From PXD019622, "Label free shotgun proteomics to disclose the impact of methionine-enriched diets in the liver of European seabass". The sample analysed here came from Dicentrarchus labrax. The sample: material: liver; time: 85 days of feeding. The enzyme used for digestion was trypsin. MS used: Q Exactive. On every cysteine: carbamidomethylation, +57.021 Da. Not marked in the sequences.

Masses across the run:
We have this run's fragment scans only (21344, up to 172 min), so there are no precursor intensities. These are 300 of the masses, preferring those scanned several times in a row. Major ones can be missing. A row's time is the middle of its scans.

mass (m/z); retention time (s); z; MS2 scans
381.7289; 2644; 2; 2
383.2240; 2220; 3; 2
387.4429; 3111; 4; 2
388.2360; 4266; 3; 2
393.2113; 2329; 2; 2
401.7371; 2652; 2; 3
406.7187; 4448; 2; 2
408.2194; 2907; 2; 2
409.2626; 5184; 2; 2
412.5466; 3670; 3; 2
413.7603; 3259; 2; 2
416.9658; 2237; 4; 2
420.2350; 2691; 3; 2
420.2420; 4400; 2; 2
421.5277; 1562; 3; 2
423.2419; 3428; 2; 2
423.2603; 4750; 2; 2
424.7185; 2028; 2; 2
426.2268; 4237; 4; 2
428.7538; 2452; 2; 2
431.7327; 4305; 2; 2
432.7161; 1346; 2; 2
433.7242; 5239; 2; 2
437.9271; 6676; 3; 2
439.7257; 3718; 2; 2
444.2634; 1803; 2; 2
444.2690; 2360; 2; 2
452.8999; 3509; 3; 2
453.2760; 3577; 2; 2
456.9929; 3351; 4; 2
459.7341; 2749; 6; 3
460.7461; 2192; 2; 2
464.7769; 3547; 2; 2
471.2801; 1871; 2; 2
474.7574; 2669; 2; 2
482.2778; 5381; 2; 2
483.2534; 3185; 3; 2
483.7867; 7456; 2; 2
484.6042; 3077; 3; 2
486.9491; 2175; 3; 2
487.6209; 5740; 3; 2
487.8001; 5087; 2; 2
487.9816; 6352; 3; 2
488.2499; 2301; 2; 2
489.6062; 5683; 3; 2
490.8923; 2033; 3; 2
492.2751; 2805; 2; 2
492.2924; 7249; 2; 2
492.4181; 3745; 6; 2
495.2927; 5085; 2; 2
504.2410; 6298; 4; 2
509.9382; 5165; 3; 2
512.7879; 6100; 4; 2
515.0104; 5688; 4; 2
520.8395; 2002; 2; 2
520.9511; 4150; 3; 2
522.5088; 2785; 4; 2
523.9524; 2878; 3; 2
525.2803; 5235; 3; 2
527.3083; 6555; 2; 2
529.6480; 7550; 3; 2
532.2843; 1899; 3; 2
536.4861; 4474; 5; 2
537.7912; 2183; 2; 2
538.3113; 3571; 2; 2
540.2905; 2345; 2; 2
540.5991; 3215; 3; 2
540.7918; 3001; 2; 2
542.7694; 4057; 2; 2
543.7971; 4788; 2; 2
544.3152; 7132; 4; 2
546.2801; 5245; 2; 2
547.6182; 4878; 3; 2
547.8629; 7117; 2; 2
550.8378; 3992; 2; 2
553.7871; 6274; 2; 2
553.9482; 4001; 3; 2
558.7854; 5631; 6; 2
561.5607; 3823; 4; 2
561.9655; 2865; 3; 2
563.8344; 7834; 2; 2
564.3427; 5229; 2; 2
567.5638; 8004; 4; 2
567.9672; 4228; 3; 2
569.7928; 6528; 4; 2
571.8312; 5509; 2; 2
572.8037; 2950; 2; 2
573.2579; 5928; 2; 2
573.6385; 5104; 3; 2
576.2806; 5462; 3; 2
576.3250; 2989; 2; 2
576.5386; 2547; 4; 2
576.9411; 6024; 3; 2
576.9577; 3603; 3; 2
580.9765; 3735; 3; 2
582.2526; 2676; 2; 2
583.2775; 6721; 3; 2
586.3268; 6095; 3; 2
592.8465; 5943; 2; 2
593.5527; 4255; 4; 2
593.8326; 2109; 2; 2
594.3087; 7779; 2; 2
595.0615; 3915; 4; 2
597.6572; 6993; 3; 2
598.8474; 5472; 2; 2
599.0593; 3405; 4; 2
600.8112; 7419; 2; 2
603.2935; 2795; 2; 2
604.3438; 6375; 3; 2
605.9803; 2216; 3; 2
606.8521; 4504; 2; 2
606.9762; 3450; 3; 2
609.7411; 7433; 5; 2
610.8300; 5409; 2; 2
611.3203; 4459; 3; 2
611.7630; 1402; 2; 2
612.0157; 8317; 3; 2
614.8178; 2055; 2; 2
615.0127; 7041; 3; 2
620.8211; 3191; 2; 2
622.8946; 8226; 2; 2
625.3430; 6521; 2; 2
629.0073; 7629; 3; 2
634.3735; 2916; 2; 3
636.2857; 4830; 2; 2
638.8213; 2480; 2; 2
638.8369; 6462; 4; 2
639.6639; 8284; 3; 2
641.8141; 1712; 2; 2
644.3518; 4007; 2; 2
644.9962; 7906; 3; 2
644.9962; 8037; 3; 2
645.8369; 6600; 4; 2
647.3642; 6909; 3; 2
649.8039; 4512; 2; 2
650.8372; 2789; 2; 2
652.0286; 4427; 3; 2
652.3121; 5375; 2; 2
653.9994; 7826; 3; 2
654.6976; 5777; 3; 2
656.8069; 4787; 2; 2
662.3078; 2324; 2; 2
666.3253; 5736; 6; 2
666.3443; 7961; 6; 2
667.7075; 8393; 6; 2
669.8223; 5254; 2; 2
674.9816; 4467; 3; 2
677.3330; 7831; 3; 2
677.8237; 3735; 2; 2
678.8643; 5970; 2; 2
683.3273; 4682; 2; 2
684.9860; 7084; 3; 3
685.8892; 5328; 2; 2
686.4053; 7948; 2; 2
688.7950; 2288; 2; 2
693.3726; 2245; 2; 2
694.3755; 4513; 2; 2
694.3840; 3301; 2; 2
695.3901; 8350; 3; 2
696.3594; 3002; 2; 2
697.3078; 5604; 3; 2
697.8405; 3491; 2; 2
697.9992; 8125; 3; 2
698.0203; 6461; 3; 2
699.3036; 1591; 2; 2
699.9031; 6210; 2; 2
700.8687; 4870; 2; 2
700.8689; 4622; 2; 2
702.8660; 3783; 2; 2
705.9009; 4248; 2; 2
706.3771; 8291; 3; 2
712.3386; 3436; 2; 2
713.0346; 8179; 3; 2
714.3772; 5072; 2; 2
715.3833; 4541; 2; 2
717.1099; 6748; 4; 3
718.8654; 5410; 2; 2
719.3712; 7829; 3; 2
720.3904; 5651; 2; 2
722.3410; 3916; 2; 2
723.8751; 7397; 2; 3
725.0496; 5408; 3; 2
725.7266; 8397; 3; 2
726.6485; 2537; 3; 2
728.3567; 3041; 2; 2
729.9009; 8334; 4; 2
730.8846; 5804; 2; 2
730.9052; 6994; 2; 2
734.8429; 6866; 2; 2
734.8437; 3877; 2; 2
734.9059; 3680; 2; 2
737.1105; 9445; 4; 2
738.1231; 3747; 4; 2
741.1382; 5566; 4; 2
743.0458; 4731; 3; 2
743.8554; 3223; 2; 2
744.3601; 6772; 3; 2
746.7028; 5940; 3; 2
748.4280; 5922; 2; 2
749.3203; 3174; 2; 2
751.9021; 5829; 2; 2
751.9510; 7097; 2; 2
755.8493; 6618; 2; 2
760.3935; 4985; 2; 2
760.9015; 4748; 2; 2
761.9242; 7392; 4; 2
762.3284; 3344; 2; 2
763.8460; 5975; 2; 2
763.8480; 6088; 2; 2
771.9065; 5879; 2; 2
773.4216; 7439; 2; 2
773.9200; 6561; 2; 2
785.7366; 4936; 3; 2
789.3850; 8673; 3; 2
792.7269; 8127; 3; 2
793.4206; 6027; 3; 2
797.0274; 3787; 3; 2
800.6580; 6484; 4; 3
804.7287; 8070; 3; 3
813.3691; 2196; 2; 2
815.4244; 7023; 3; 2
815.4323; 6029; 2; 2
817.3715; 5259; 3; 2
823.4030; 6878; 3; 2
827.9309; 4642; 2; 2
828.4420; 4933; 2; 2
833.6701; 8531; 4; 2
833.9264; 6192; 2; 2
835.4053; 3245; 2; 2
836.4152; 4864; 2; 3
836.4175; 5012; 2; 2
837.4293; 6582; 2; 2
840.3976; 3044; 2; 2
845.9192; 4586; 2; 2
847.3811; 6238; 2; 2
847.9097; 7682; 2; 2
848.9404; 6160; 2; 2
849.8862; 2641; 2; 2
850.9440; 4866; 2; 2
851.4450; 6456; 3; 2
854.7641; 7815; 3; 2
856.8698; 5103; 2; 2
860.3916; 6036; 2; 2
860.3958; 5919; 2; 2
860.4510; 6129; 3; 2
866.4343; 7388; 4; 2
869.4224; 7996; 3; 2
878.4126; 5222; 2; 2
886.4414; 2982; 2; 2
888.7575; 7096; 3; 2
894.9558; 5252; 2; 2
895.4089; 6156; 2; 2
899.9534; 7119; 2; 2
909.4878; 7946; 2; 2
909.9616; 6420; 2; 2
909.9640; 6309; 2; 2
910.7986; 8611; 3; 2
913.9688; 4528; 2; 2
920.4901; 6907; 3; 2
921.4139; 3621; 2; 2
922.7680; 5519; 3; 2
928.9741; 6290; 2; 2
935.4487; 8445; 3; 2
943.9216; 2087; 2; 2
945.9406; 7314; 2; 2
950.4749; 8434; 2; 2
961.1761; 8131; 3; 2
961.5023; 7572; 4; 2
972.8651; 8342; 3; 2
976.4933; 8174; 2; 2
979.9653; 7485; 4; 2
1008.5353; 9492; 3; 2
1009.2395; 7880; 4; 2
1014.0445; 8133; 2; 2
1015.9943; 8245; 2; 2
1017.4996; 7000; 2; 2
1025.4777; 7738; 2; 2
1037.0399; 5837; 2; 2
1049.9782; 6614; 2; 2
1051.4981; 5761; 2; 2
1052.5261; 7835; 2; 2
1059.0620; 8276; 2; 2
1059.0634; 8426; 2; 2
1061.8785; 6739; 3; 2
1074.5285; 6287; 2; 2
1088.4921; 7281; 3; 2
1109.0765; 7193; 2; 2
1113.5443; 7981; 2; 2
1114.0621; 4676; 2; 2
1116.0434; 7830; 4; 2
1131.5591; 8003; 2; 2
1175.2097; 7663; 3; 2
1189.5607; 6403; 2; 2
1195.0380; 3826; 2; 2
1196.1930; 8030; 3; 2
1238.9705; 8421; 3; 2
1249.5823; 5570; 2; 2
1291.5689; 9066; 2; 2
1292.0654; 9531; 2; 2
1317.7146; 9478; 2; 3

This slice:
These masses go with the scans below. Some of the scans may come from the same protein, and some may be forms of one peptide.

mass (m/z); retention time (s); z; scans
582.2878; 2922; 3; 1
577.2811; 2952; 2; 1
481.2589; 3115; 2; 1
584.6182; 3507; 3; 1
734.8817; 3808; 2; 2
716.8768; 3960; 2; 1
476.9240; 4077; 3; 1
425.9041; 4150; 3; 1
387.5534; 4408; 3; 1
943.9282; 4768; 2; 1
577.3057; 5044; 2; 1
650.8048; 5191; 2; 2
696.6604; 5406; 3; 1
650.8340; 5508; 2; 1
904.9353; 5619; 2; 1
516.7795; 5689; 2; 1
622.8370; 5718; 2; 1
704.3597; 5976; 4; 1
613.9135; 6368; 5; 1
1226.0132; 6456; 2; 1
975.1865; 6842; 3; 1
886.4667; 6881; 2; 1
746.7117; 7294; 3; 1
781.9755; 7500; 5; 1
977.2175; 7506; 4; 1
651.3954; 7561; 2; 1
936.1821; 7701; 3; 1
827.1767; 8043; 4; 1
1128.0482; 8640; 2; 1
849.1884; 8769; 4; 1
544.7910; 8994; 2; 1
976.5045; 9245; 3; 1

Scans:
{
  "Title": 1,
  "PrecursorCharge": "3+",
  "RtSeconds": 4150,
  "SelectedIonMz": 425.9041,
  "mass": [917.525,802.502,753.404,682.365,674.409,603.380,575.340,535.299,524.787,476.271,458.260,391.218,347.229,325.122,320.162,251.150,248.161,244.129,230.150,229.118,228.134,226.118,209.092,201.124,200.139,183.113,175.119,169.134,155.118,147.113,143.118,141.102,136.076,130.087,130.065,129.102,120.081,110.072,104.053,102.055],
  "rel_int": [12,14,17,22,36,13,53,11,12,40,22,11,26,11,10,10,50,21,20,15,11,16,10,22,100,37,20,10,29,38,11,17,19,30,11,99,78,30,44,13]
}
Peptide call: NLMDKVVEVTK, 0.99
Assigned peaks:
- a2, 200.139
- y1-H2O, 129.102
- y5, 575.340
- y2, 248.161
- imm(M), 104.053
- y4, 476.271
- y1, 147.113
- internal-VT-H2O, 183.113
- y6, 674.409
- y1-NH3, 130.087
- y3, 347.229
- y4-H2O, 458.260
- internal-VT, 201.124
- internal-DK, 244.129
- y2-H2O, 230.150
- internal-VE, 229.118
- y7, 802.502
- imm(E), 102.055
- y8, 917.525
- y9 2+, 524.787
- b2, 228.134

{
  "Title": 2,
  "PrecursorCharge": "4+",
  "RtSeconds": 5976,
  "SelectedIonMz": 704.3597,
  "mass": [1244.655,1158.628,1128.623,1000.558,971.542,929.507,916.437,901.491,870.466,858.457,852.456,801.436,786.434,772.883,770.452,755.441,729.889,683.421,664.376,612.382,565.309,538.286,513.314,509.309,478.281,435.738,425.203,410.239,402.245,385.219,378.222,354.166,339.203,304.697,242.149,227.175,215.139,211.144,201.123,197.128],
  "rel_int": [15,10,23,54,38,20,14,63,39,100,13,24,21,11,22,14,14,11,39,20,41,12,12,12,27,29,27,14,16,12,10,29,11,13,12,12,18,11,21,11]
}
Peptide call: LRDKLEDIGTEEGNSWLGHVYNLR, 0.99
Assigned peaks:
- y7, 858.457
- y4, 565.309
- y5, 664.376
- b7, 870.466
- y8, 971.542
- b7 2+, 435.738
- y6, 801.436
- y3, 402.245
- y10, 1244.655
- y16 2+, 916.437
- b6, 755.441
- b7-H2O, 852.456
- b5-H2O 2+, 304.697
- b4, 513.314
- b3, 385.219
- y13 2+, 772.883
- b6 2+, 378.222

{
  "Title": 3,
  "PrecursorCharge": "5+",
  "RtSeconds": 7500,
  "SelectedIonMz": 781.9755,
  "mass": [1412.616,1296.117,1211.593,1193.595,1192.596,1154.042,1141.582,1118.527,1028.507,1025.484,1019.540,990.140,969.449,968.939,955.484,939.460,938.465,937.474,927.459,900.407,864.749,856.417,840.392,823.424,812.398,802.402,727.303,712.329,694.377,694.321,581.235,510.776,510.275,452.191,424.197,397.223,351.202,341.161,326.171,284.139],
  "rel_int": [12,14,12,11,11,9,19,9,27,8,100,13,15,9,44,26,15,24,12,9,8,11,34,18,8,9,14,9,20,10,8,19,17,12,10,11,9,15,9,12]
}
Peptide call: GAEEGPWLVVNYGNLAWLHHHLGEQEESQDYLSK, 0.90
Assigned peaks:
- b8, 840.392
- b9, 939.460
- internal-GPW, 341.161
- y8, 969.449
- b7, 727.303
- y22 2+, 1296.117
- y12, 1412.616
- internal-PWL, 397.223
- y15 2+, 900.407
- y18 2+, 1118.527
- y19 2+, 1154.042
- y16 2+, 968.939
- a8, 812.398
- y17 2+, 1025.484

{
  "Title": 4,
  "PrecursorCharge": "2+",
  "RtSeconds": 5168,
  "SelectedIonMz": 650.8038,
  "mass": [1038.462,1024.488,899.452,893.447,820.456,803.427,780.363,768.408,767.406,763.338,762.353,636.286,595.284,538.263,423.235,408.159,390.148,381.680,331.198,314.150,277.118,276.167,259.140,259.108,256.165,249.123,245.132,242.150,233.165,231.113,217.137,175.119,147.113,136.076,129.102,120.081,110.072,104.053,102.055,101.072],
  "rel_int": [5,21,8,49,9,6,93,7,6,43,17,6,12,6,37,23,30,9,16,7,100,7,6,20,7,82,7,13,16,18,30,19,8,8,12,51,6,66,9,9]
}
Peptide call: EFMIQGGDFTR, 0.99
Assigned peaks:
- b2, 277.118
- y7, 780.363
- a2, 249.123
- imm(M), 104.053
- imm(F), 120.081
- y8, 893.447
- b7, 763.338
- y3, 423.235
- b3-H2O, 390.148
- internal-MI-CO, 217.137
- b3, 408.159
- y9, 1024.488
- b2-H2O, 259.108
- y1, 175.119
- y7-H2O, 762.353
- internal-IQ, 242.150
- y5, 595.284
- a1, 102.055
- imm(Q), 101.072
- y7-H2O 2+, 381.680
- internal-MI, 245.132
- y2, 276.167
- y2-NH3, 259.140
- y4, 538.263

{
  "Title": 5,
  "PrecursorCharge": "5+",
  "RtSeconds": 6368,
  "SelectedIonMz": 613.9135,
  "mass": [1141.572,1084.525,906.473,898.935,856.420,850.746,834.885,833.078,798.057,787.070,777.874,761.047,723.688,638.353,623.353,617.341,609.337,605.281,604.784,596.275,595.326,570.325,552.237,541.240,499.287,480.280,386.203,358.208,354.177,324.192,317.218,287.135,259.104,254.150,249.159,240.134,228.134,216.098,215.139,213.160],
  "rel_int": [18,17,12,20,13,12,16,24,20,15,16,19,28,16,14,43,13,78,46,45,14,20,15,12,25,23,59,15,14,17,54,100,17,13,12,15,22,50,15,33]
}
Peptide call: SAQVLASQLGNSLKDEEMYRIDHYLGK, 0.90
Assigned peaks:
- b3, 287.135
- b4, 386.203
- y3, 317.218
- y5, 617.341
- b5, 499.287
- y4, 480.280
- b6, 570.325
- y14 2+, 898.935
- y19 3+, 761.047
- internal-GNS, 259.104
- y18 2+, 1084.525
- y13 2+, 834.885
- a4, 358.208
- y22 3+, 856.420

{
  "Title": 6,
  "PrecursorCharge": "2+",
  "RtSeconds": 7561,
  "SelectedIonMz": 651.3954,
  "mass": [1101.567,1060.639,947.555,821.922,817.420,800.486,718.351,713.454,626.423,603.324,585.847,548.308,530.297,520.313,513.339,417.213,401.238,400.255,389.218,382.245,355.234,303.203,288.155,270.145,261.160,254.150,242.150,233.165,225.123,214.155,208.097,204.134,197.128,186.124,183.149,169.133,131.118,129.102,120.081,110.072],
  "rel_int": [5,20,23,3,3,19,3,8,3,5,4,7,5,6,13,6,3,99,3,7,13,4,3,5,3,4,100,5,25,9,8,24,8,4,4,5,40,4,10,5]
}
Peptide call: LQIFSSLLPVGK, 0.99
Assigned peaks:
- b2, 242.150
- y4, 400.255
- b2-NH3, 225.123
- y2, 204.134
- y9, 947.555
- y10, 1060.639
- y8, 800.486
- b3, 355.234
- y5, 513.339
- imm(F), 120.081
- a2, 214.155
- y7, 713.454
- internal-PV, 197.128
- y4-H2O, 382.245
- internal-IF-CO, 233.165
- internal-PV-CO, 169.133
- internal-SSL-H2O, 270.145
- y11-H2O 2+, 585.847
- y2-H2O, 186.124
- y1-H2O, 129.102
- internal-PVG, 254.150
- y3, 303.203
- y6, 626.423
- internal-IF, 261.160
- internal-SSL, 288.155
- internal-QIF, 389.218
- internal-SSLL, 401.238

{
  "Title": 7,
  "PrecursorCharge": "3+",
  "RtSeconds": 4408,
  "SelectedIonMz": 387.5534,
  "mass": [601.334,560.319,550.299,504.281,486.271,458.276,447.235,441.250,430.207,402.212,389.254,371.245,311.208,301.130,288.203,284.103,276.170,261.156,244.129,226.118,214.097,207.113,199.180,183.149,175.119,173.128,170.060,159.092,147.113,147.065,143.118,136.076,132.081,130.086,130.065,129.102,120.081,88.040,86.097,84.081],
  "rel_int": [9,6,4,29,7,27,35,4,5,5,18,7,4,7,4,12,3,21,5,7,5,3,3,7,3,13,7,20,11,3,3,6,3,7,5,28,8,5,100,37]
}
Peptide call: KFLDPIWNK, 0.99
Assigned peaks:
- imm(L/I), 86.097
- imm(K-NH3), 84.081
- y3, 447.235
- b4, 504.281
- y1-H2O, 129.102
- y2, 261.156
- imm(W), 159.092
- b3, 389.254
- y1, 147.113
- b5, 601.334
- imm(F), 120.081
- internal-WN, 301.130
- b3-H2O, 371.245
- y1-NH3, 130.086
- b4-H2O, 486.271
- y4, 560.319
- imm(D), 88.040
- y2-NH3, 244.129
- y3-NH3, 430.207
- b2, 276.170

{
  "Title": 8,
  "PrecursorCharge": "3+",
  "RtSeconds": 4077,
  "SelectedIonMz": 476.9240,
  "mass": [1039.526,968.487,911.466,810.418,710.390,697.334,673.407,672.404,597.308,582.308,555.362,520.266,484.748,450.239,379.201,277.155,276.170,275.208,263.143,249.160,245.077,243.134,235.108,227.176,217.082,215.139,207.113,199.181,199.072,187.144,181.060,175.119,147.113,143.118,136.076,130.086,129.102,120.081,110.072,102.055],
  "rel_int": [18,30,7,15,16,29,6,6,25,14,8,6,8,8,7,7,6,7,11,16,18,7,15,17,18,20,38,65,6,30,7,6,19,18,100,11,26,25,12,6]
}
Peptide call: LLYAGTIDCFKK, 0.99
Assigned peaks:
- imm(Y), 136.076
- a2, 199.181
- internal-YA-CO, 207.113
- internal-TI-CO, 187.144
- y8, 968.487
- y5, 697.334
- y1-H2O, 129.102
- imm(F), 120.081
- internal-TI, 215.139
- y1, 147.113
- y9, 1039.526
- b2, 227.176
- internal-LY-CO, 249.160
- internal-YA, 235.108
- y6, 810.418
- y4, 582.308
- y1-NH3, 130.086
- y8 2+, 484.748
- y7, 911.466
- internal-LY, 277.155
- y2, 275.208
- internal-FK, 276.170
- y9 2+, 520.266

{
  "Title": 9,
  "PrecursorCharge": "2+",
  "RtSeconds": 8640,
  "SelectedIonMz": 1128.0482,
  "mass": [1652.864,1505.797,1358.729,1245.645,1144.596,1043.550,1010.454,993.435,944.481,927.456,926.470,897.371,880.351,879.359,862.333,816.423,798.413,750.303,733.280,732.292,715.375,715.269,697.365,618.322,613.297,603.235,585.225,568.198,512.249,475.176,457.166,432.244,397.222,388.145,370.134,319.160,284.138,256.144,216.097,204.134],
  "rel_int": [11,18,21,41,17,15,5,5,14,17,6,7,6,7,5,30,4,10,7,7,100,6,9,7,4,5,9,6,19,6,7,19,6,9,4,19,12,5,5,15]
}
Peptide call: DTNGSQFFITTVQTPWLDGK, 0.99
Assigned peaks:
- y6, 715.375
- y11, 1245.645
- y7, 816.423
- y12, 1358.729
- internal-PWLD, 512.249
- y4, 432.244
- y3, 319.160
- y13, 1505.797
- y10, 1144.596
- y8-NH3, 927.456
- y2, 204.134
- y9, 1043.550
- y8, 944.481
- internal-PW, 284.138
- y14, 1652.864
- b7, 750.303
- y6-H2O, 697.365
- b6-H2O, 585.225
- b4, 388.145
- b5-H2O, 457.166
- b7-H2O, 732.292
- b8-H2O, 879.359
- b8, 897.371
- y5, 618.322
- b7-NH3, 733.280
- b5, 475.176
- b8-NH3, 880.351
- internal-PWL, 397.222
- y8-H2O, 926.470
- internal-TN, 216.097
- internal-PW-CO, 256.144
- b6, 603.235
- b9, 1010.454
- b9-NH3, 993.435
- b4-H2O, 370.134
- y7-H2O, 798.413

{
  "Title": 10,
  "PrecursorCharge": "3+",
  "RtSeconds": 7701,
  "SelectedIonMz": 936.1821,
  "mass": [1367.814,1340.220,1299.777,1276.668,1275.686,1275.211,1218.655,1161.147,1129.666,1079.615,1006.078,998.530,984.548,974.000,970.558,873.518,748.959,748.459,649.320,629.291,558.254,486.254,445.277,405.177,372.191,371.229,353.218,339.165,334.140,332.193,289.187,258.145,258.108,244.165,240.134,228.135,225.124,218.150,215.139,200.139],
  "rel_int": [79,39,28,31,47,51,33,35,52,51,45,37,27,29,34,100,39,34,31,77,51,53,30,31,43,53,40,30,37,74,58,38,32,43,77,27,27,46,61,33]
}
Peptide call: KELDYFAMALEKPQRPFLAILGGAK, 0.85
Assigned peaks:
- y13, 1367.814
- b2-H2O, 240.134
- y4, 332.193
- b4, 486.254
- b3, 371.229
- y20 2+, 1079.615
- y23 2+, 1275.211
- y2, 218.150
- y19 2+, 1006.078
- b3-H2O, 353.218
- y14 2+ isotope, 748.959
- b2, 258.145
- y21 2+, 1161.147
- y18 2+, 970.558
- y14 2+, 748.459
- y2-H2O, 200.139
- y22 2+, 1218.655
- b5, 649.320
- y5, 445.277
- internal-LGG, 228.135

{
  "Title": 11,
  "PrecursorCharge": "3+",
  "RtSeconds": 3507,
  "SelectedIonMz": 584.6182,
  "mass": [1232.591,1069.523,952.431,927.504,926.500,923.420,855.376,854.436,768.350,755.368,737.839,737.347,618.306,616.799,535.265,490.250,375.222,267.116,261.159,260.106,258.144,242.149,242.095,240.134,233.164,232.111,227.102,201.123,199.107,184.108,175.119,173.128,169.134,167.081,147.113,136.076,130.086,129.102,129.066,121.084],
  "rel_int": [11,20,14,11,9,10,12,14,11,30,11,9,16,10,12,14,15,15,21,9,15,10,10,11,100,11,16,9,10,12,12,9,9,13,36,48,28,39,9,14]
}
Peptide call: FLQMYSQVHQDVEK, 0.99
Assigned peaks:
- a2, 233.164
- imm(Y), 136.076
- y1-H2O, 129.102
- y1, 147.113
- y6, 755.368
- y1-NH3, 130.086
- b2, 261.159
- y9, 1069.523
- y5, 618.306
- y3, 375.222
- y2-H2O, 258.144
- y7, 854.436
- y4, 490.250
- y9 2+, 535.265
- y12-NH3 2+, 737.839
- y10, 1232.591
- internal-QM-CO, 232.111
- internal-LQ, 242.149
- y10 2+, 616.799
- y6-H2O, 737.347
- internal-QM, 260.106

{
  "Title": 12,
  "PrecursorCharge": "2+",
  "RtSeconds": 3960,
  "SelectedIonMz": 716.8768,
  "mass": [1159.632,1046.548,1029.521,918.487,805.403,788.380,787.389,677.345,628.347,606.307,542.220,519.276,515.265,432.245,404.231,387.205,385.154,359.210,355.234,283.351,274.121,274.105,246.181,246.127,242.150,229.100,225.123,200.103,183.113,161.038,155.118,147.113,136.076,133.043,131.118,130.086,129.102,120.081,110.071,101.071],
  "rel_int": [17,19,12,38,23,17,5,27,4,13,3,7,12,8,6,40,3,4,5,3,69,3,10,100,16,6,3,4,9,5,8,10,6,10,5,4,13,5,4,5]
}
Peptide call: CLLQIQASSGEVK, 0.99
Assigned peaks:
- a2, 246.127
- b2, 274.121
- b3, 387.205
- y9, 918.487
- y7, 677.345
- y8, 805.403
- y10, 1046.548
- y8-NH3, 788.380
- y11, 1159.632
- internal-LQ, 242.150
- y6, 606.307
- y1-H2O, 129.102
- b4, 515.265
- y10-NH3, 1029.521
- y2, 246.181
- y1, 147.113
- a1, 133.043
- y4, 432.245
- y5, 519.276
- internal-LLQ, 355.234
- y8-H2O, 787.389
- imm(Q), 101.071
- internal-QA, 200.103
- b5, 628.347
- y1-NH3, 130.086
- a3, 359.210
- internal-SGE, 274.105

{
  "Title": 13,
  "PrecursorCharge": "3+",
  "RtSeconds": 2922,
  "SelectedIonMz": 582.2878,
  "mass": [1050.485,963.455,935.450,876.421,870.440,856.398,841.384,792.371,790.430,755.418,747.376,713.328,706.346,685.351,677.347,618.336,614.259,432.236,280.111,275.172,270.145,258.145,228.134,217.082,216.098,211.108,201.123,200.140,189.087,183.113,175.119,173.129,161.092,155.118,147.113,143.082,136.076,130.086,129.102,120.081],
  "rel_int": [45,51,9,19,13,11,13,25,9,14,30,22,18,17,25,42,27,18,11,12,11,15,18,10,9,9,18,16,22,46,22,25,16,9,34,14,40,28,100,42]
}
Peptide call: SHLM[Oxidation]EVQLNGGTISDK, 0.90
Assigned peaks:
- y1-H2O, 129.102
- y1, 147.113
- y1-NH3, 130.086
- b5, 614.259
- y7, 677.347
- b6, 713.328
- b7, 841.384
- internal-GGT, 216.098

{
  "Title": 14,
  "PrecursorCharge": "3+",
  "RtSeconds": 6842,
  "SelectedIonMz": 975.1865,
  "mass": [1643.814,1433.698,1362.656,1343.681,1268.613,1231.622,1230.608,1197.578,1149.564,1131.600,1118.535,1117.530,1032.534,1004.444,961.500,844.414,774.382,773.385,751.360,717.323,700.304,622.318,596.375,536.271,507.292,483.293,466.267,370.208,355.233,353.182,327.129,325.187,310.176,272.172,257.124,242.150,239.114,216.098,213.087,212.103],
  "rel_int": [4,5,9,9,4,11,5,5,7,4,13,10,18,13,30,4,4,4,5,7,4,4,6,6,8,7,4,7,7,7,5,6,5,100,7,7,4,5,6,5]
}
Peptide call: IIQQLVLQTDKGENPDVAPLEDFNVK, 0.90
Assigned peaks:
- y8, 961.500
- y9, 1032.534
- y12, 1343.681
- y4, 507.292
- b4, 483.293
- b3, 355.233
- internal-IQQ, 370.208
- b5, 596.375
- y6, 751.360
- internal-NPD, 327.129
- y10, 1131.600
- y5, 622.318
- b4-NH3, 466.267
Probable second peptide in the scan: GIESQAMLLCASIEGDPR (2+, m/z 973.97): y2 272.172, b7 717.323, y8 844.414, y9 1004.444, y10 1117.530, y11 1230.608

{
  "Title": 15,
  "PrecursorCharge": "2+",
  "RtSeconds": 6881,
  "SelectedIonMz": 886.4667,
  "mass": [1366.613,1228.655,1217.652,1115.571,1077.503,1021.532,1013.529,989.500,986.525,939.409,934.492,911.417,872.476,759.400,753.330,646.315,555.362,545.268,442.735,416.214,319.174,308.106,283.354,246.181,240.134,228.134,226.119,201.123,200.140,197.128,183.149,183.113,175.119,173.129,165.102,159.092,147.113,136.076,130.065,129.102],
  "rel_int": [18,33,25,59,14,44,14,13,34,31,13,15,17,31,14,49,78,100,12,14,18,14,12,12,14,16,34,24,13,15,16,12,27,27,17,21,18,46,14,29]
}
Peptide call: SLNTQIENLLTPEGSR, 0.99
Assigned peaks:
- y5, 545.268
- y10, 1115.571
- y6, 646.315
- y9, 986.525
- y11, 1228.655
- y7, 759.400
- a2, 173.129
- y1, 175.119
- b2, 201.123
- y3, 319.174
- y8, 872.476
- internal-LN, 228.134
- b4, 416.214
- b9, 1013.529
- internal-LN-CO, 200.140
- b2-H2O, 183.113

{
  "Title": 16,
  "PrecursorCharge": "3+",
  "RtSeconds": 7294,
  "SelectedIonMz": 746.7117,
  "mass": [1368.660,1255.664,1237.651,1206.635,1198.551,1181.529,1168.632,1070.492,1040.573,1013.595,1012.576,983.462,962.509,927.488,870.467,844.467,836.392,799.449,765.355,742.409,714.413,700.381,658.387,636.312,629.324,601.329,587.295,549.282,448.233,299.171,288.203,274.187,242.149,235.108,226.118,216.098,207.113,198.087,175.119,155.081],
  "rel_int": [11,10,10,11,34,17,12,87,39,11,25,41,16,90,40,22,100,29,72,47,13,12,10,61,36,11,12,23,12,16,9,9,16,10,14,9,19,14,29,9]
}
Peptide call: ERETIIQGLQSFAESTCIR, 0.98
Assigned peaks:
- y7, 836.392
- b8, 927.488
- y9, 1070.492
- y6, 765.355
- y5, 636.312
- b6, 742.409
- y8, 983.462
- b7, 870.467
- b9, 1040.573
- b5, 629.324
- y10, 1198.551
- y1, 175.119
- a9, 1012.576
- y4, 549.282
- internal-SF-CO, 207.113
- y10-NH3, 1181.529
- internal-IQG, 299.171
- internal-IQ, 242.149
- internal-QS-H2O, 198.087
- a6, 714.413
- y3, 448.233
- b10, 1168.632
- a5, 601.329
- y12, 1368.660
- internal-SF, 235.108
- b11, 1255.664
- b11-H2O, 1237.651
- internal-QS, 216.098
- y2, 288.203
Probable second peptide in the scan: KGCQLLVYPGAFNMTTGPAHWELLQR (4+, m/z 747.63): b5 587.295, y5 658.387, b6 700.381, b7 799.449, y6 844.467, b8 962.509, y10 1206.635

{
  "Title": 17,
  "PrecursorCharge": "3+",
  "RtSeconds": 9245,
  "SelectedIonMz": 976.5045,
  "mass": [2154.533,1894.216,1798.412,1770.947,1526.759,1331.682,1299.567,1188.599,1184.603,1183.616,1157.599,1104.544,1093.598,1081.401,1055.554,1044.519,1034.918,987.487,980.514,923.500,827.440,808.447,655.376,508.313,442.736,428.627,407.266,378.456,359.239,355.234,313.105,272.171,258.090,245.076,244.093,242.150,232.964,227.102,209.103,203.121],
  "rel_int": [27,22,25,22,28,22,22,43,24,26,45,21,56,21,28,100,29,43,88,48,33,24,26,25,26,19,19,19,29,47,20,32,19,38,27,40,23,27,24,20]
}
Peptide call: IQLINNMLDQVDEMIIGGGM[Oxidation]AFTFLK, 0.90
Assigned peaks:
- y10, 1044.519
- y10-CH4SO, 980.514
- y11-CH4SO, 1093.598
- b8-NH3, 923.500
- b3, 355.234
- y11, 1157.599
- y9, 987.487
- b2, 242.150
- b7, 827.440
- b13, 1526.759
- b9, 1055.554
- y5, 655.376
- b10, 1183.616
- y4, 508.313
- y3, 407.266

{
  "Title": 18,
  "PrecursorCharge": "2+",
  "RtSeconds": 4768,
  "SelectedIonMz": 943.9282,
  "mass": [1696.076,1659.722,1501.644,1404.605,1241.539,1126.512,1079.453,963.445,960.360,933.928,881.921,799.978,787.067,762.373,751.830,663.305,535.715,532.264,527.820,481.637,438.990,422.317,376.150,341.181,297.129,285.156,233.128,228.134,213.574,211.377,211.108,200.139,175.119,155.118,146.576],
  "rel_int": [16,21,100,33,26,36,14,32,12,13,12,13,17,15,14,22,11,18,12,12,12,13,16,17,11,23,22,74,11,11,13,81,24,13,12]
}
Peptide call: NLGTPYDYNSVMHYGR, 0.99
Assigned peaks:
- y12, 1501.644
- a2, 200.139
- b2, 228.134
- y9, 1126.512
- y11, 1404.605
- y8, 963.445
- y10, 1241.539
- y1, 175.119
- b3, 285.156
- y5, 663.305
- y14, 1659.722
- y4, 532.264
- internal-PYD, 376.150
- y6, 762.373
- b2-NH3, 211.108

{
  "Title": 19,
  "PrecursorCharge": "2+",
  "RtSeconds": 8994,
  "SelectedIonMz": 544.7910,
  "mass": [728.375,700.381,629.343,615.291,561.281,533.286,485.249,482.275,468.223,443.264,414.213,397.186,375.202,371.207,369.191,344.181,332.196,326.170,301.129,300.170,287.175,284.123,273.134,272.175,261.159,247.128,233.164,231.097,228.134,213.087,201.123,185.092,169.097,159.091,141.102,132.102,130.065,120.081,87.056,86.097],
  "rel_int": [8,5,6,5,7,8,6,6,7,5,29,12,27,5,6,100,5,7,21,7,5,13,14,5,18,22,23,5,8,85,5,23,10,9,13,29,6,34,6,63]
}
Peptide call: FLNWLAPDL, 0.99
Assigned peaks:
- y3, 344.181
- internal-PD, 213.087
- imm(L/I), 86.097
- imm(F), 120.081
- internal-LNW, 414.213
- y1, 132.102
- b3, 375.202
- a2, 233.164
- internal-PD-CO, 185.092
- y2, 247.128
- internal-NW, 301.129
- b2, 261.159
- internal-NW-CO, 273.134
- internal-AP-CO, 141.102
- internal-APD, 284.123
- internal-AP, 169.097
- imm(W), 159.091
- internal-LN, 228.134
- a4, 533.286
- b6-NH3, 728.375
- y3-H2O, 326.170
- internal-WL, 300.170
- b4, 561.281
- internal-NWLA, 485.249
- imm(N), 87.056
- internal-WL-CO, 272.175
- internal-WLA, 371.207

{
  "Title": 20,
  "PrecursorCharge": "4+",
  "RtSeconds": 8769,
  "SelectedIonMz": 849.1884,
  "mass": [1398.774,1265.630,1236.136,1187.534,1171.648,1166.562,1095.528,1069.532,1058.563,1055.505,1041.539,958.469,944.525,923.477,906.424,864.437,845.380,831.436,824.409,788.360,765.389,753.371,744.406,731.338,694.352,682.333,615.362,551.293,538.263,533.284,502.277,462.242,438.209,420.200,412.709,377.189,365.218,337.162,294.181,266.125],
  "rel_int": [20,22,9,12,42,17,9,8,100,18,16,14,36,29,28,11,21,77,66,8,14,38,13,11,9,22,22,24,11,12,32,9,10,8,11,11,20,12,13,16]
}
Peptide call: AHGATIMAAVGDAVGKMDDLAGGLINLSELHAFK, 0.99
Assigned peaks:
- y9, 1058.563
- y7, 831.436
- b9, 824.409
- y10, 1171.648
- b8, 753.371
- y8, 944.525
- y4, 502.277
- b10, 923.477
- b19 2+, 906.424
- b6, 551.293
- b7, 682.333
- y5, 615.362
- b14, 1265.630
- y13, 1398.774
- y3, 365.218
- b23 2+, 1055.505
- b13, 1166.562
- y9-NH3, 1041.539
- b3, 266.125
- y6, 744.406
- y2, 294.181
- b4, 337.162
- b6-H2O, 533.284
- b9 2+, 412.709
- b8 2+, 377.189
- b5, 438.209
- y24 2+, 1236.136
- b10 2+, 462.242
- b12, 1095.528
- b5-H2O, 420.200

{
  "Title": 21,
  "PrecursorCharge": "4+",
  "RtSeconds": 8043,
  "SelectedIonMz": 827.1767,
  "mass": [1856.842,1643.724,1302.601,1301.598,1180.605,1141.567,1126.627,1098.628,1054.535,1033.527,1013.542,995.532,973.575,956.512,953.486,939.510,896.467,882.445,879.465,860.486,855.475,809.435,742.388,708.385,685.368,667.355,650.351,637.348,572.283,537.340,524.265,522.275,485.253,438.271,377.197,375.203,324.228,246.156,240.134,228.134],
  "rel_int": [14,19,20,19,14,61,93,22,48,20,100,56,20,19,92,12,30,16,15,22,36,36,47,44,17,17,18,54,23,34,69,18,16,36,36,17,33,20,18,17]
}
Peptide call: AIYHSLGLTGIPIINVNNNCSTGSTALFMAR, 0.99
Assigned peaks:
- b10, 1013.542
- b11, 1126.627
- y9, 953.486
- y4, 524.265
- y11, 1141.567
- b10-H2O, 995.532
- y5, 637.348
- y10, 1054.535
- b7, 742.388
- y6, 708.385
- internal-PIIN, 438.271
- y7, 809.435
- b8, 855.475
- y3, 377.197
- internal-PIINV, 537.340
- internal-IPI, 324.228
- y8, 896.467
- b5, 572.283
- a11, 1098.628
- y2, 246.156
- y12 isotope, 1302.601
- b9, 956.512
- y12, 1301.598
- y15, 1643.724
- b6, 685.368
- internal-IN, 228.134
- b6-H2O, 667.355
- b4, 485.253
- y17, 1856.842

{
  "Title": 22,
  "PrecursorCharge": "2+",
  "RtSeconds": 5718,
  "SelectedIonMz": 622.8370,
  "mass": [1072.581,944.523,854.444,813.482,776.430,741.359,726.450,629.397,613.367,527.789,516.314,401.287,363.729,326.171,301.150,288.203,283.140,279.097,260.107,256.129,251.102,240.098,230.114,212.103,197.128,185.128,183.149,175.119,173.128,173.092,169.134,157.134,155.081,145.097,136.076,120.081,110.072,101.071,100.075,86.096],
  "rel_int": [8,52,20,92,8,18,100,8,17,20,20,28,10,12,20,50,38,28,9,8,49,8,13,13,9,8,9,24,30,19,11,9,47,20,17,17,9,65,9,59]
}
Peptide call: ATQMSPIDILR, 0.99
Assigned peaks:
- y6, 726.450
- y7, 813.482
- imm(Q), 101.071
- imm(L/I), 86.096
- y8, 944.523
- y2, 288.203
- b2-H2O, 155.081
- b3-H2O, 283.140
- y3, 401.287
- y1, 175.119
- y4, 516.314
- b3, 301.150
- a2, 145.097
- y9-H2O 2+, 527.789
- b2, 173.092
- internal-TQ, 230.114
- internal-TQ-H2O, 212.103
- internal-PID, 326.171
- y6 2+, 363.729
- internal-QM, 260.107
- y5, 629.397
- y9, 1072.581

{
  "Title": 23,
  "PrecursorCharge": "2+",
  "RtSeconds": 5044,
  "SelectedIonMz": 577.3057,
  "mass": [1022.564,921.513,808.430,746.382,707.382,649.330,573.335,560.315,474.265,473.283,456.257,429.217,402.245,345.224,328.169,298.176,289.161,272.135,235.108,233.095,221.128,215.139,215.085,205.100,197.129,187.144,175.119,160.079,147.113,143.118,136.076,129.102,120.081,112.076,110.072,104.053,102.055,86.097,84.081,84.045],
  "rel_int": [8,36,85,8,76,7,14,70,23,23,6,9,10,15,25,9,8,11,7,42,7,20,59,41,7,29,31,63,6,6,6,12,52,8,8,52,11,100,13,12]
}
Peptide call: MTLTFSAINR, 0.99
Assigned peaks:
- imm(L/I), 86.097
- y7, 808.430
- y6, 707.382
- y5, 560.315
- b2-H2O, 215.085
- imm(F), 120.081
- imm(M), 104.053
- b2, 233.095
- a2, 205.100
- y8, 921.513
- y1, 175.119
- internal-TL-CO, 187.144
- b3-H2O, 328.169
- y4, 473.283
- internal-TL, 215.139
- y2-NH3, 272.135
- y3, 402.245
- b4-H2O, 429.217
- y9, 1022.564
- y2, 289.161
- internal-FS, 235.108
- internal-TL-H2O, 197.129
- y4-NH3, 456.257

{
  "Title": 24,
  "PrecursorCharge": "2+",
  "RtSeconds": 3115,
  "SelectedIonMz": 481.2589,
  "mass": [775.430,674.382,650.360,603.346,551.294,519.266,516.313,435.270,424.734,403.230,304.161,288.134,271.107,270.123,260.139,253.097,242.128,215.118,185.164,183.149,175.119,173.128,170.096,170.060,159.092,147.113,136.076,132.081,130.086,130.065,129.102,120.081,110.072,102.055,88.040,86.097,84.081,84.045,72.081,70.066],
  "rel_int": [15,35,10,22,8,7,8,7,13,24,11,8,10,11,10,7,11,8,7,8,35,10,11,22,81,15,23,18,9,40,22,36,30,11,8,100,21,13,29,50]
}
Peptide call: WTASIVER, 0.99
Assigned peaks:
- imm(L/I), 86.097
- imm(W), 159.092
- y6, 674.382
- y1, 175.119
- imm(V), 72.081
- y3, 403.230
- y5, 603.346
- y7, 775.430
- imm(E-H2O), 84.045
- b2-H2O, 270.123
- y2, 304.161
- imm(E), 102.055
- a2, 260.139
- y4, 516.313
- b2, 288.134

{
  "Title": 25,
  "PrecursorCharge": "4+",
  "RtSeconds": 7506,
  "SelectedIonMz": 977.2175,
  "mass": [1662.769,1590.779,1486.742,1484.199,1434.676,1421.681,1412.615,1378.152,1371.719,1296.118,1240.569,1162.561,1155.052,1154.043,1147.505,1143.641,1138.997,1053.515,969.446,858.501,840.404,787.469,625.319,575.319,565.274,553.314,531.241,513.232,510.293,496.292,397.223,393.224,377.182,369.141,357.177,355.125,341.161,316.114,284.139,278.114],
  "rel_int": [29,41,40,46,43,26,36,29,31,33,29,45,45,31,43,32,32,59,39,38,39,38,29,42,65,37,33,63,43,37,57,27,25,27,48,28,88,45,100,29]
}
Same neutral mass as scan 3, at another charge and at about the same time. The peaks in common include scan 3's b8, y8, y12, y19 2+ and y22 2+.
Peptide call: GAEEGPWLVVNYGNLAWLHHHLGEQEESQDYLSK, 0.90
Assigned peaks:
- internal-GPW, 341.161
- internal-PWL, 397.223
- y25 2+, 1484.199
- internal-EEG, 316.114
- y24 2+, 1434.676
- y4, 510.293
- b8, 840.404
- y8, 969.446
- internal-PWLV, 496.292
- y12, 1412.615
- y22 2+, 1296.118
- y19 2+, 1154.043
- y14, 1662.769
- y5, 625.319
- b4-H2O, 369.141
- internal-VNY, 377.182

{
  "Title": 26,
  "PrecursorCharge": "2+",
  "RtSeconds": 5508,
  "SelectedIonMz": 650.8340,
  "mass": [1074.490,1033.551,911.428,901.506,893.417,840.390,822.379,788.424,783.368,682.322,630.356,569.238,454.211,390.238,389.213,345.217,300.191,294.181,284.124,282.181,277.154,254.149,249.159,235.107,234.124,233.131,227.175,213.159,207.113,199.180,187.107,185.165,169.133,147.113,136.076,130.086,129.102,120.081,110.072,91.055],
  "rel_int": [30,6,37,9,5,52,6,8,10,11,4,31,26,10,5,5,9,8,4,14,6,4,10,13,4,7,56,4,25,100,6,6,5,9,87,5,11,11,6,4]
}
Compared with scan 8, the neutral mass is about 128.10 Da lighter. The peaks in common include that scan's b2 and y1. Moved by the same mass: that scan's y4 to 454.211 (y3 here), y5 to 569.238 (y4 here), y6 to 682.322 (y5 here), y7 to 783.368 (y6 here), y8 to 840.390 (y7 here).
Peptide call: LLYAGTIDCFK, 0.99
Assigned peaks:
- a2, 199.180
- imm(Y), 136.076
- b2, 227.175
- y7, 840.390
- y8, 911.428
- y4, 569.238
- y9, 1074.490
- y3, 454.211
- internal-YA-CO, 207.113
- internal-YA, 235.107
- y1-H2O, 129.102
- y5, 682.322
- imm(F), 120.081
- b3, 390.238
- y6, 783.368
- y1, 147.113
- y2, 294.181
- y2-NH3, 277.154
- y7-H2O, 822.379
- y8-H2O, 893.417
- y1-NH3, 130.086

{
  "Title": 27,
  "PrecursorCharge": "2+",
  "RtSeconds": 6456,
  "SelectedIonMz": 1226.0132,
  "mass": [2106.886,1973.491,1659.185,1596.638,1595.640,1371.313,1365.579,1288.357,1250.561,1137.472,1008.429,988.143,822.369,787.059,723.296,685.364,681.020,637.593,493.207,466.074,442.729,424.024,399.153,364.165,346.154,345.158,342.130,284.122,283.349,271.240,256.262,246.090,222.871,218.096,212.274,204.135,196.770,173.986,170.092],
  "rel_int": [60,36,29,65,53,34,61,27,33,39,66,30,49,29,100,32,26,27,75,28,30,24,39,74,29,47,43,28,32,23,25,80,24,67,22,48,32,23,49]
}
Peptide call: NMVGPEDIDDDLEGEVTEECGK, 0.99
Assigned peaks:
- y6, 723.296
- b2, 246.090
- y4, 493.207
- y3, 364.165
- a2, 218.096
- y9, 1008.429
- y14 isotope, 1596.638
- y12, 1365.579
- y19, 2106.886
- y14, 1595.640
- y7, 822.369
- y2, 204.135
- b3, 345.158
- internal-PED, 342.130
- internal-GPED, 399.153
- y10, 1137.472
- y11, 1250.561
- y3-H2O, 346.154
- internal-GPE, 284.122

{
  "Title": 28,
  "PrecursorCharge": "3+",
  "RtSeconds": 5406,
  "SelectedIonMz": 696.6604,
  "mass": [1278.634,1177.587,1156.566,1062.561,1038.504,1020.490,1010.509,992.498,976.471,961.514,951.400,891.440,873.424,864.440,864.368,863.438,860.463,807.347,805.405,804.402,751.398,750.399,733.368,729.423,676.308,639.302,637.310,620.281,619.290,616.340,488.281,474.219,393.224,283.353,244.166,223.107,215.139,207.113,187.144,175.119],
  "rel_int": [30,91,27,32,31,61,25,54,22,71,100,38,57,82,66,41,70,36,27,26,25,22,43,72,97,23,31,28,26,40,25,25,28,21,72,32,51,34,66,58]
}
Peptide call: YYVHGIASFVSGMGCNTPK, 0.99
Assigned peaks:
- y9, 951.400
- y6, 676.308
- y2, 244.166
- y8, 864.368
- b9-H2O, 1020.490
- b8-H2O, 873.424
- b6, 733.368
- a8, 863.438
- b8, 891.440
- y7, 807.347
- b9, 1038.504
- b5, 620.281
- b7, 804.402
- y5, 619.290
- a9, 1010.509
Probable second peptide in the scan: ITDTTMLQAIER (2+, m/z 696.36): y1 175.119, b2 215.139, y4 488.281, y5 616.340, y6 729.423, y7 860.463, y8 961.514, y9 1062.561, y10 1177.587, y11 1278.634

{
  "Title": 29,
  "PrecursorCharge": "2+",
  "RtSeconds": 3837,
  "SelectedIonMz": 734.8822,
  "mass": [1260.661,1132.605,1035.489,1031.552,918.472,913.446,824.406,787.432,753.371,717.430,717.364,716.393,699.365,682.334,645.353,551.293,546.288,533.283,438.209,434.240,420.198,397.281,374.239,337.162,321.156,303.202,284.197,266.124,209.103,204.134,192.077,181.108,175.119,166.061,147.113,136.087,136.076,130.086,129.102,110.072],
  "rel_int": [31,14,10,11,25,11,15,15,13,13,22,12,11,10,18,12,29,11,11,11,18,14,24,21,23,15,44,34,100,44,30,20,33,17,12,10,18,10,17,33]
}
Against scan 20, this peptide measures about 1924.97 Da lighter. Shared peaks include scan 20's b3, b4, b5, b6, b7, b8 and b9.
Peptide call: AHGATIMAAVGDAVGK, 0.99
Assigned peaks:
- b2, 209.103
- y2, 204.134
- b3, 266.124
- imm(H), 110.072
- y14, 1260.661
- y6, 546.288
- y10, 918.472
- y4, 374.239
- b4, 337.162
- a2, 181.108
- b5-H2O, 420.198
- y7, 645.353
- y1-H2O, 129.102
- b9, 824.406
- y9, 787.432
- y3, 303.202
- y12, 1132.605
- b8, 753.371
- y8, 716.393
- b6, 551.293
- y1, 147.113
- b6-H2O, 533.283
- y15 2+, 699.365
- b5, 438.209
- y11, 1031.552
- y1-NH3, 130.086
- b7, 682.334

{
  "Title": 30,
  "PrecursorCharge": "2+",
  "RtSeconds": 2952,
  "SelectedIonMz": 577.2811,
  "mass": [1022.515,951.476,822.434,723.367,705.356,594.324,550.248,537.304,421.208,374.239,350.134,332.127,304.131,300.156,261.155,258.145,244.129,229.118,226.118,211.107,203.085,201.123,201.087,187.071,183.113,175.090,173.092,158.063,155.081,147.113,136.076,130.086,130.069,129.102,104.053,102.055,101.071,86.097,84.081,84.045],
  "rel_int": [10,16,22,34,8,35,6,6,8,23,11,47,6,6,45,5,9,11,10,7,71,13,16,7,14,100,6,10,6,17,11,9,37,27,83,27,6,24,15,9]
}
Peptide call: MAEVEGYINK, 0.99
Assigned peaks:
- a2, 175.090
- imm(M), 104.053
- b2, 203.085
- b3, 332.127
- y2, 261.155
- y5, 594.324
- y6, 723.367
- imm(E), 102.055
- y1-H2O, 129.102
- imm(L/I), 86.097
- y3, 374.239
- y7, 822.434
- y1, 147.113
- y8, 951.476
- internal-AE, 201.087
- imm(K-NH3), 84.081
- internal-EV-CO, 201.123
- internal-EGY, 350.134
- imm(Y), 136.076
- internal-EV, 229.118
- y9, 1022.515
- y2-NH3, 244.129
- imm(E-H2O), 84.045
- y1-NH3, 130.086
- y6-H2O, 705.356
- internal-EV-H2O, 211.107
- internal-EG, 187.071
- internal-AE-CO, 173.092
- y4, 537.304
- internal-AEV, 300.156
- a3, 304.131

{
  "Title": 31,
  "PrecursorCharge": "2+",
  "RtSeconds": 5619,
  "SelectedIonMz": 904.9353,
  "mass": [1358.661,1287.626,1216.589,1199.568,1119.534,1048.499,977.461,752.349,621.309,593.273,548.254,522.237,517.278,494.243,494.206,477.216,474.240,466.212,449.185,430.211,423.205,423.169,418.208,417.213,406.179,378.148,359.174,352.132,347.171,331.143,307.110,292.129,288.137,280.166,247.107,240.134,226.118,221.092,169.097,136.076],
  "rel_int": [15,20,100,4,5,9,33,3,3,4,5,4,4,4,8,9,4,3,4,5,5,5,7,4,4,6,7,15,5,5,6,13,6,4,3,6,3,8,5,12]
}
Peptide call: YGMVAAPAAPQMFGNAGR, 0.99
Assigned peaks:
- y12, 1216.589
- y9, 977.461
- y13, 1287.626
- y14, 1358.661
- b3, 352.132
- imm(Y), 136.076
- y10, 1048.499
- b2, 221.092
- internal-GMVA, 359.174
- internal-AAP, 240.134
- internal-GMV, 288.137
- y11, 1119.534
- internal-AP, 169.097
- a5, 494.243
- b5, 522.237
- y5, 474.240
- b6, 593.273
- y12-NH3, 1199.568
- y6, 621.309
- y7, 752.349
- internal-PQ, 226.118

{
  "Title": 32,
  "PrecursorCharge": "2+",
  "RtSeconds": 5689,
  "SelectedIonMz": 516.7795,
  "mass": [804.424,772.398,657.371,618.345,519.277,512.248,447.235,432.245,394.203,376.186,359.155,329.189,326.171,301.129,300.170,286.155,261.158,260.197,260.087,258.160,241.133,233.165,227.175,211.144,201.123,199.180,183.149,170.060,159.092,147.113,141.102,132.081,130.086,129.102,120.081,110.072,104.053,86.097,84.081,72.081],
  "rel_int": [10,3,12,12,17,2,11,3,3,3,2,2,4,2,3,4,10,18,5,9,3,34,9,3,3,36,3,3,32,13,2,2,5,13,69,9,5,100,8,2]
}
Relative to scan 7, this peptide measures about 128.09 Da lighter. Recurring here: scan 7's y1 and y3. Shifted by that mass: that scan's b3 to 261.158 (b2 here), b4 to 376.186 (b3 here).
Peptide call: FLDPIWNK, 0.99
Assigned peaks:
- imm(L/I), 86.097
- imm(F), 120.081
- a2, 233.165
- imm(W), 159.092
- y1-H2O, 129.102
- y1, 147.113
- y5, 657.371
- y3, 447.235
- b2, 261.158
- imm(K-NH3), 84.081
- y1-NH3, 130.086
- internal-LDP, 326.171
- internal-PI, 211.144
- internal-IW, 300.170
- b6, 772.398
- b3, 376.186
- internal-PI-CO, 183.149
- internal-WN, 301.129
- internal-DPIW, 512.248
- y5 2+, 329.189

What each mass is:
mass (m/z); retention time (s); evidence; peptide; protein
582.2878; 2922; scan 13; SHLM[Oxidation]EVQLNGGTISDK; rpl3
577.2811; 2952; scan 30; MAEVEGYINK; Serpin domain-containing protein (A0A8C4H2Q1)
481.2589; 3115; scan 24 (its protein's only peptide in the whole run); WTASIVER; Dynein light chain Tctex-type 1 (A0A8C4DER4) (rests on one peptide)
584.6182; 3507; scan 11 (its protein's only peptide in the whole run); FLQMYSQVHQDVEK; B box-type domain-containing protein (A0A8P4G6T4) (rests on one peptide)
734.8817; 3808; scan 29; AHGATIMAAVGDAVGK; Globin domain-containing protein (A0A8P4KR17)
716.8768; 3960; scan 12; CLLQIQASSGEVK; Mitochondrial carnitine/acylcarnitine carrier protein (A0A8C4ERX5)
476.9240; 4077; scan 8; LLYAGTIDCFKK; Mitochondrial carnitine/acylcarnitine carrier protein (A0A8C4ERX5)
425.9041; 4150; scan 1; NLMDKVVEVTK; pgk1
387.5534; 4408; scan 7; KFLDPIWNK; h6pd
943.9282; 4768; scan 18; NLGTPYDYNSVMHYGR; Metalloendopeptidase (A0A8C4HRP6)
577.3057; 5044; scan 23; MTLTFSAINR; h6pd
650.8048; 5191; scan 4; EFMIQGGDFTR; ppib
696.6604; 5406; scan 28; YYVHGIASFVSGMGCNTPK; pancreatic elastase (A0A8C4H7H0)
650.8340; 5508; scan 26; LLYAGTIDCFK; Mitochondrial carnitine/acylcarnitine carrier protein (A0A8C4ERX5)
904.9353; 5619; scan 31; YGMVAAPAAPQMFGNAGR; scp2a
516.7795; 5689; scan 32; FLDPIWNK; h6pd
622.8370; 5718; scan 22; ATQMSPIDILR; Metalloendopeptidase (A0A8C4HRP6)
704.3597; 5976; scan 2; LRDKLEDIGTEEGNSWLGHVYNLR; Interferon-induced protein with tetratricopeptide repeats 1-like (A0A8C4E7B8)
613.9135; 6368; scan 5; SAQVLASQLGNSLKDEEMYRIDHYLGK; h6pd
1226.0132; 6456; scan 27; NMVGPEDIDDDLEGEVTEECGK; Poly(U) binding splicing factor 60 (A0A8C4ETI3)
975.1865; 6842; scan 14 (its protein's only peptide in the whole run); IIQQLVLQTDKGENPDVAPLEDFNVK; Disheveled-associated activator of morphogenesis 1 (A0A8C4H4E6) (rests on one peptide)
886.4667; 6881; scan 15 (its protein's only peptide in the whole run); SLNTQIENLLTPEGSR; Collagen, type I, alpha 2 (A0A8C4H4U5) (rests on one peptide)
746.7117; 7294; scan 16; ERETIIQGLQSFAESTCIR; Metalloendopeptidase (A0A8C4HRP6)
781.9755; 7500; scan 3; GAEEGPWLVVNYGNLAWLHHHLGEQEESQDYLSK; Interferon-induced protein with tetratricopeptide repeats 1-like (A0A8C4E7B8)
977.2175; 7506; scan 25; GAEEGPWLVVNYGNLAWLHHHLGEQEESQDYLSK; Interferon-induced protein with tetratricopeptide repeats 1-like (A0A8C4E7B8)
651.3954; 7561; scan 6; LQIFSSLLPVGK; h6pd
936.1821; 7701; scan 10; KELDYFAMALEKPQRPFLAILGGAK; pgk1
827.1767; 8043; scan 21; AIYHSLGLTGIPIINVNNNCSTGSTALFMAR; scp2a
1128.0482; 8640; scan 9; DTNGSQFFITTVQTPWLDGK; ppib
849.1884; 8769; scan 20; AHGATIMAAVGDAVGKMDDLAGGLINLSELHAFK; a variant or close relative of Globin domain-containing protein (A0A8P4KR17)
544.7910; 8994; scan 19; FLNWLAPDL; Mitochondrial carnitine/acylcarnitine carrier protein (A0A8C4ERX5)
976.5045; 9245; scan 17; IQLINNMLDQVDEMIIGGGM[Oxidation]AFTFLK; pgk1

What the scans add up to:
- Scans 1, 10 and 17: 3 peptides of Phosphoglycerate kinase (pgk1, A0A8C4IFY6). These scans cover residues 193-217, 222-247 and 355-365 of its 418 residues.
- Scans 2, 3 and 25: 2 peptides of Interferon-induced protein with tetratricopeptide repeats 1-like (A0A8C4E7B8). These scans cover residues 34-57 and 86-119 of its 436 residues.
- Scans 4 and 9: 2 peptides of Peptidyl-prolyl cis-trans isomerase (ppib, A0A8P4KK39). These scans cover residues 99-109 and 146-165 of its 216 residues.
- Scans 5, 6, 7, 23 and 32: 5 peptides of GDH/6PGL endoplasmic bifunctional protein (h6pd, A0A8P4G5N0). These scans cover residues 187-213, 228-236, 299-310 and 729-738 of its 791 residues.
- Scans 8, 12, 19 and 26: 4 peptides of Mitochondrial carnitine/acylcarnitine carrier protein (A0A8C4ERX5). These scans cover residues 119-130, 205-217 and 362-370 of its 370 residues.
- Scans 16, 18 and 22: 3 peptides of Metalloendopeptidase (LOC127351996, A0A8C4HRP6). These scans cover residues 108-126, 216-231 and 255-265 of its 290 residues.
- Scans 20 and 29: 2 peptides of Globin domain-containing protein (LOC127357144, A0A8P4KR17) or of its close relatives.
- Scans 21 and 31: 2 peptides of Sterol carrier protein 2 (scp2a, A0A8C4NQI8). These scans cover residues 60-90 and 136-153 of its 522 residues.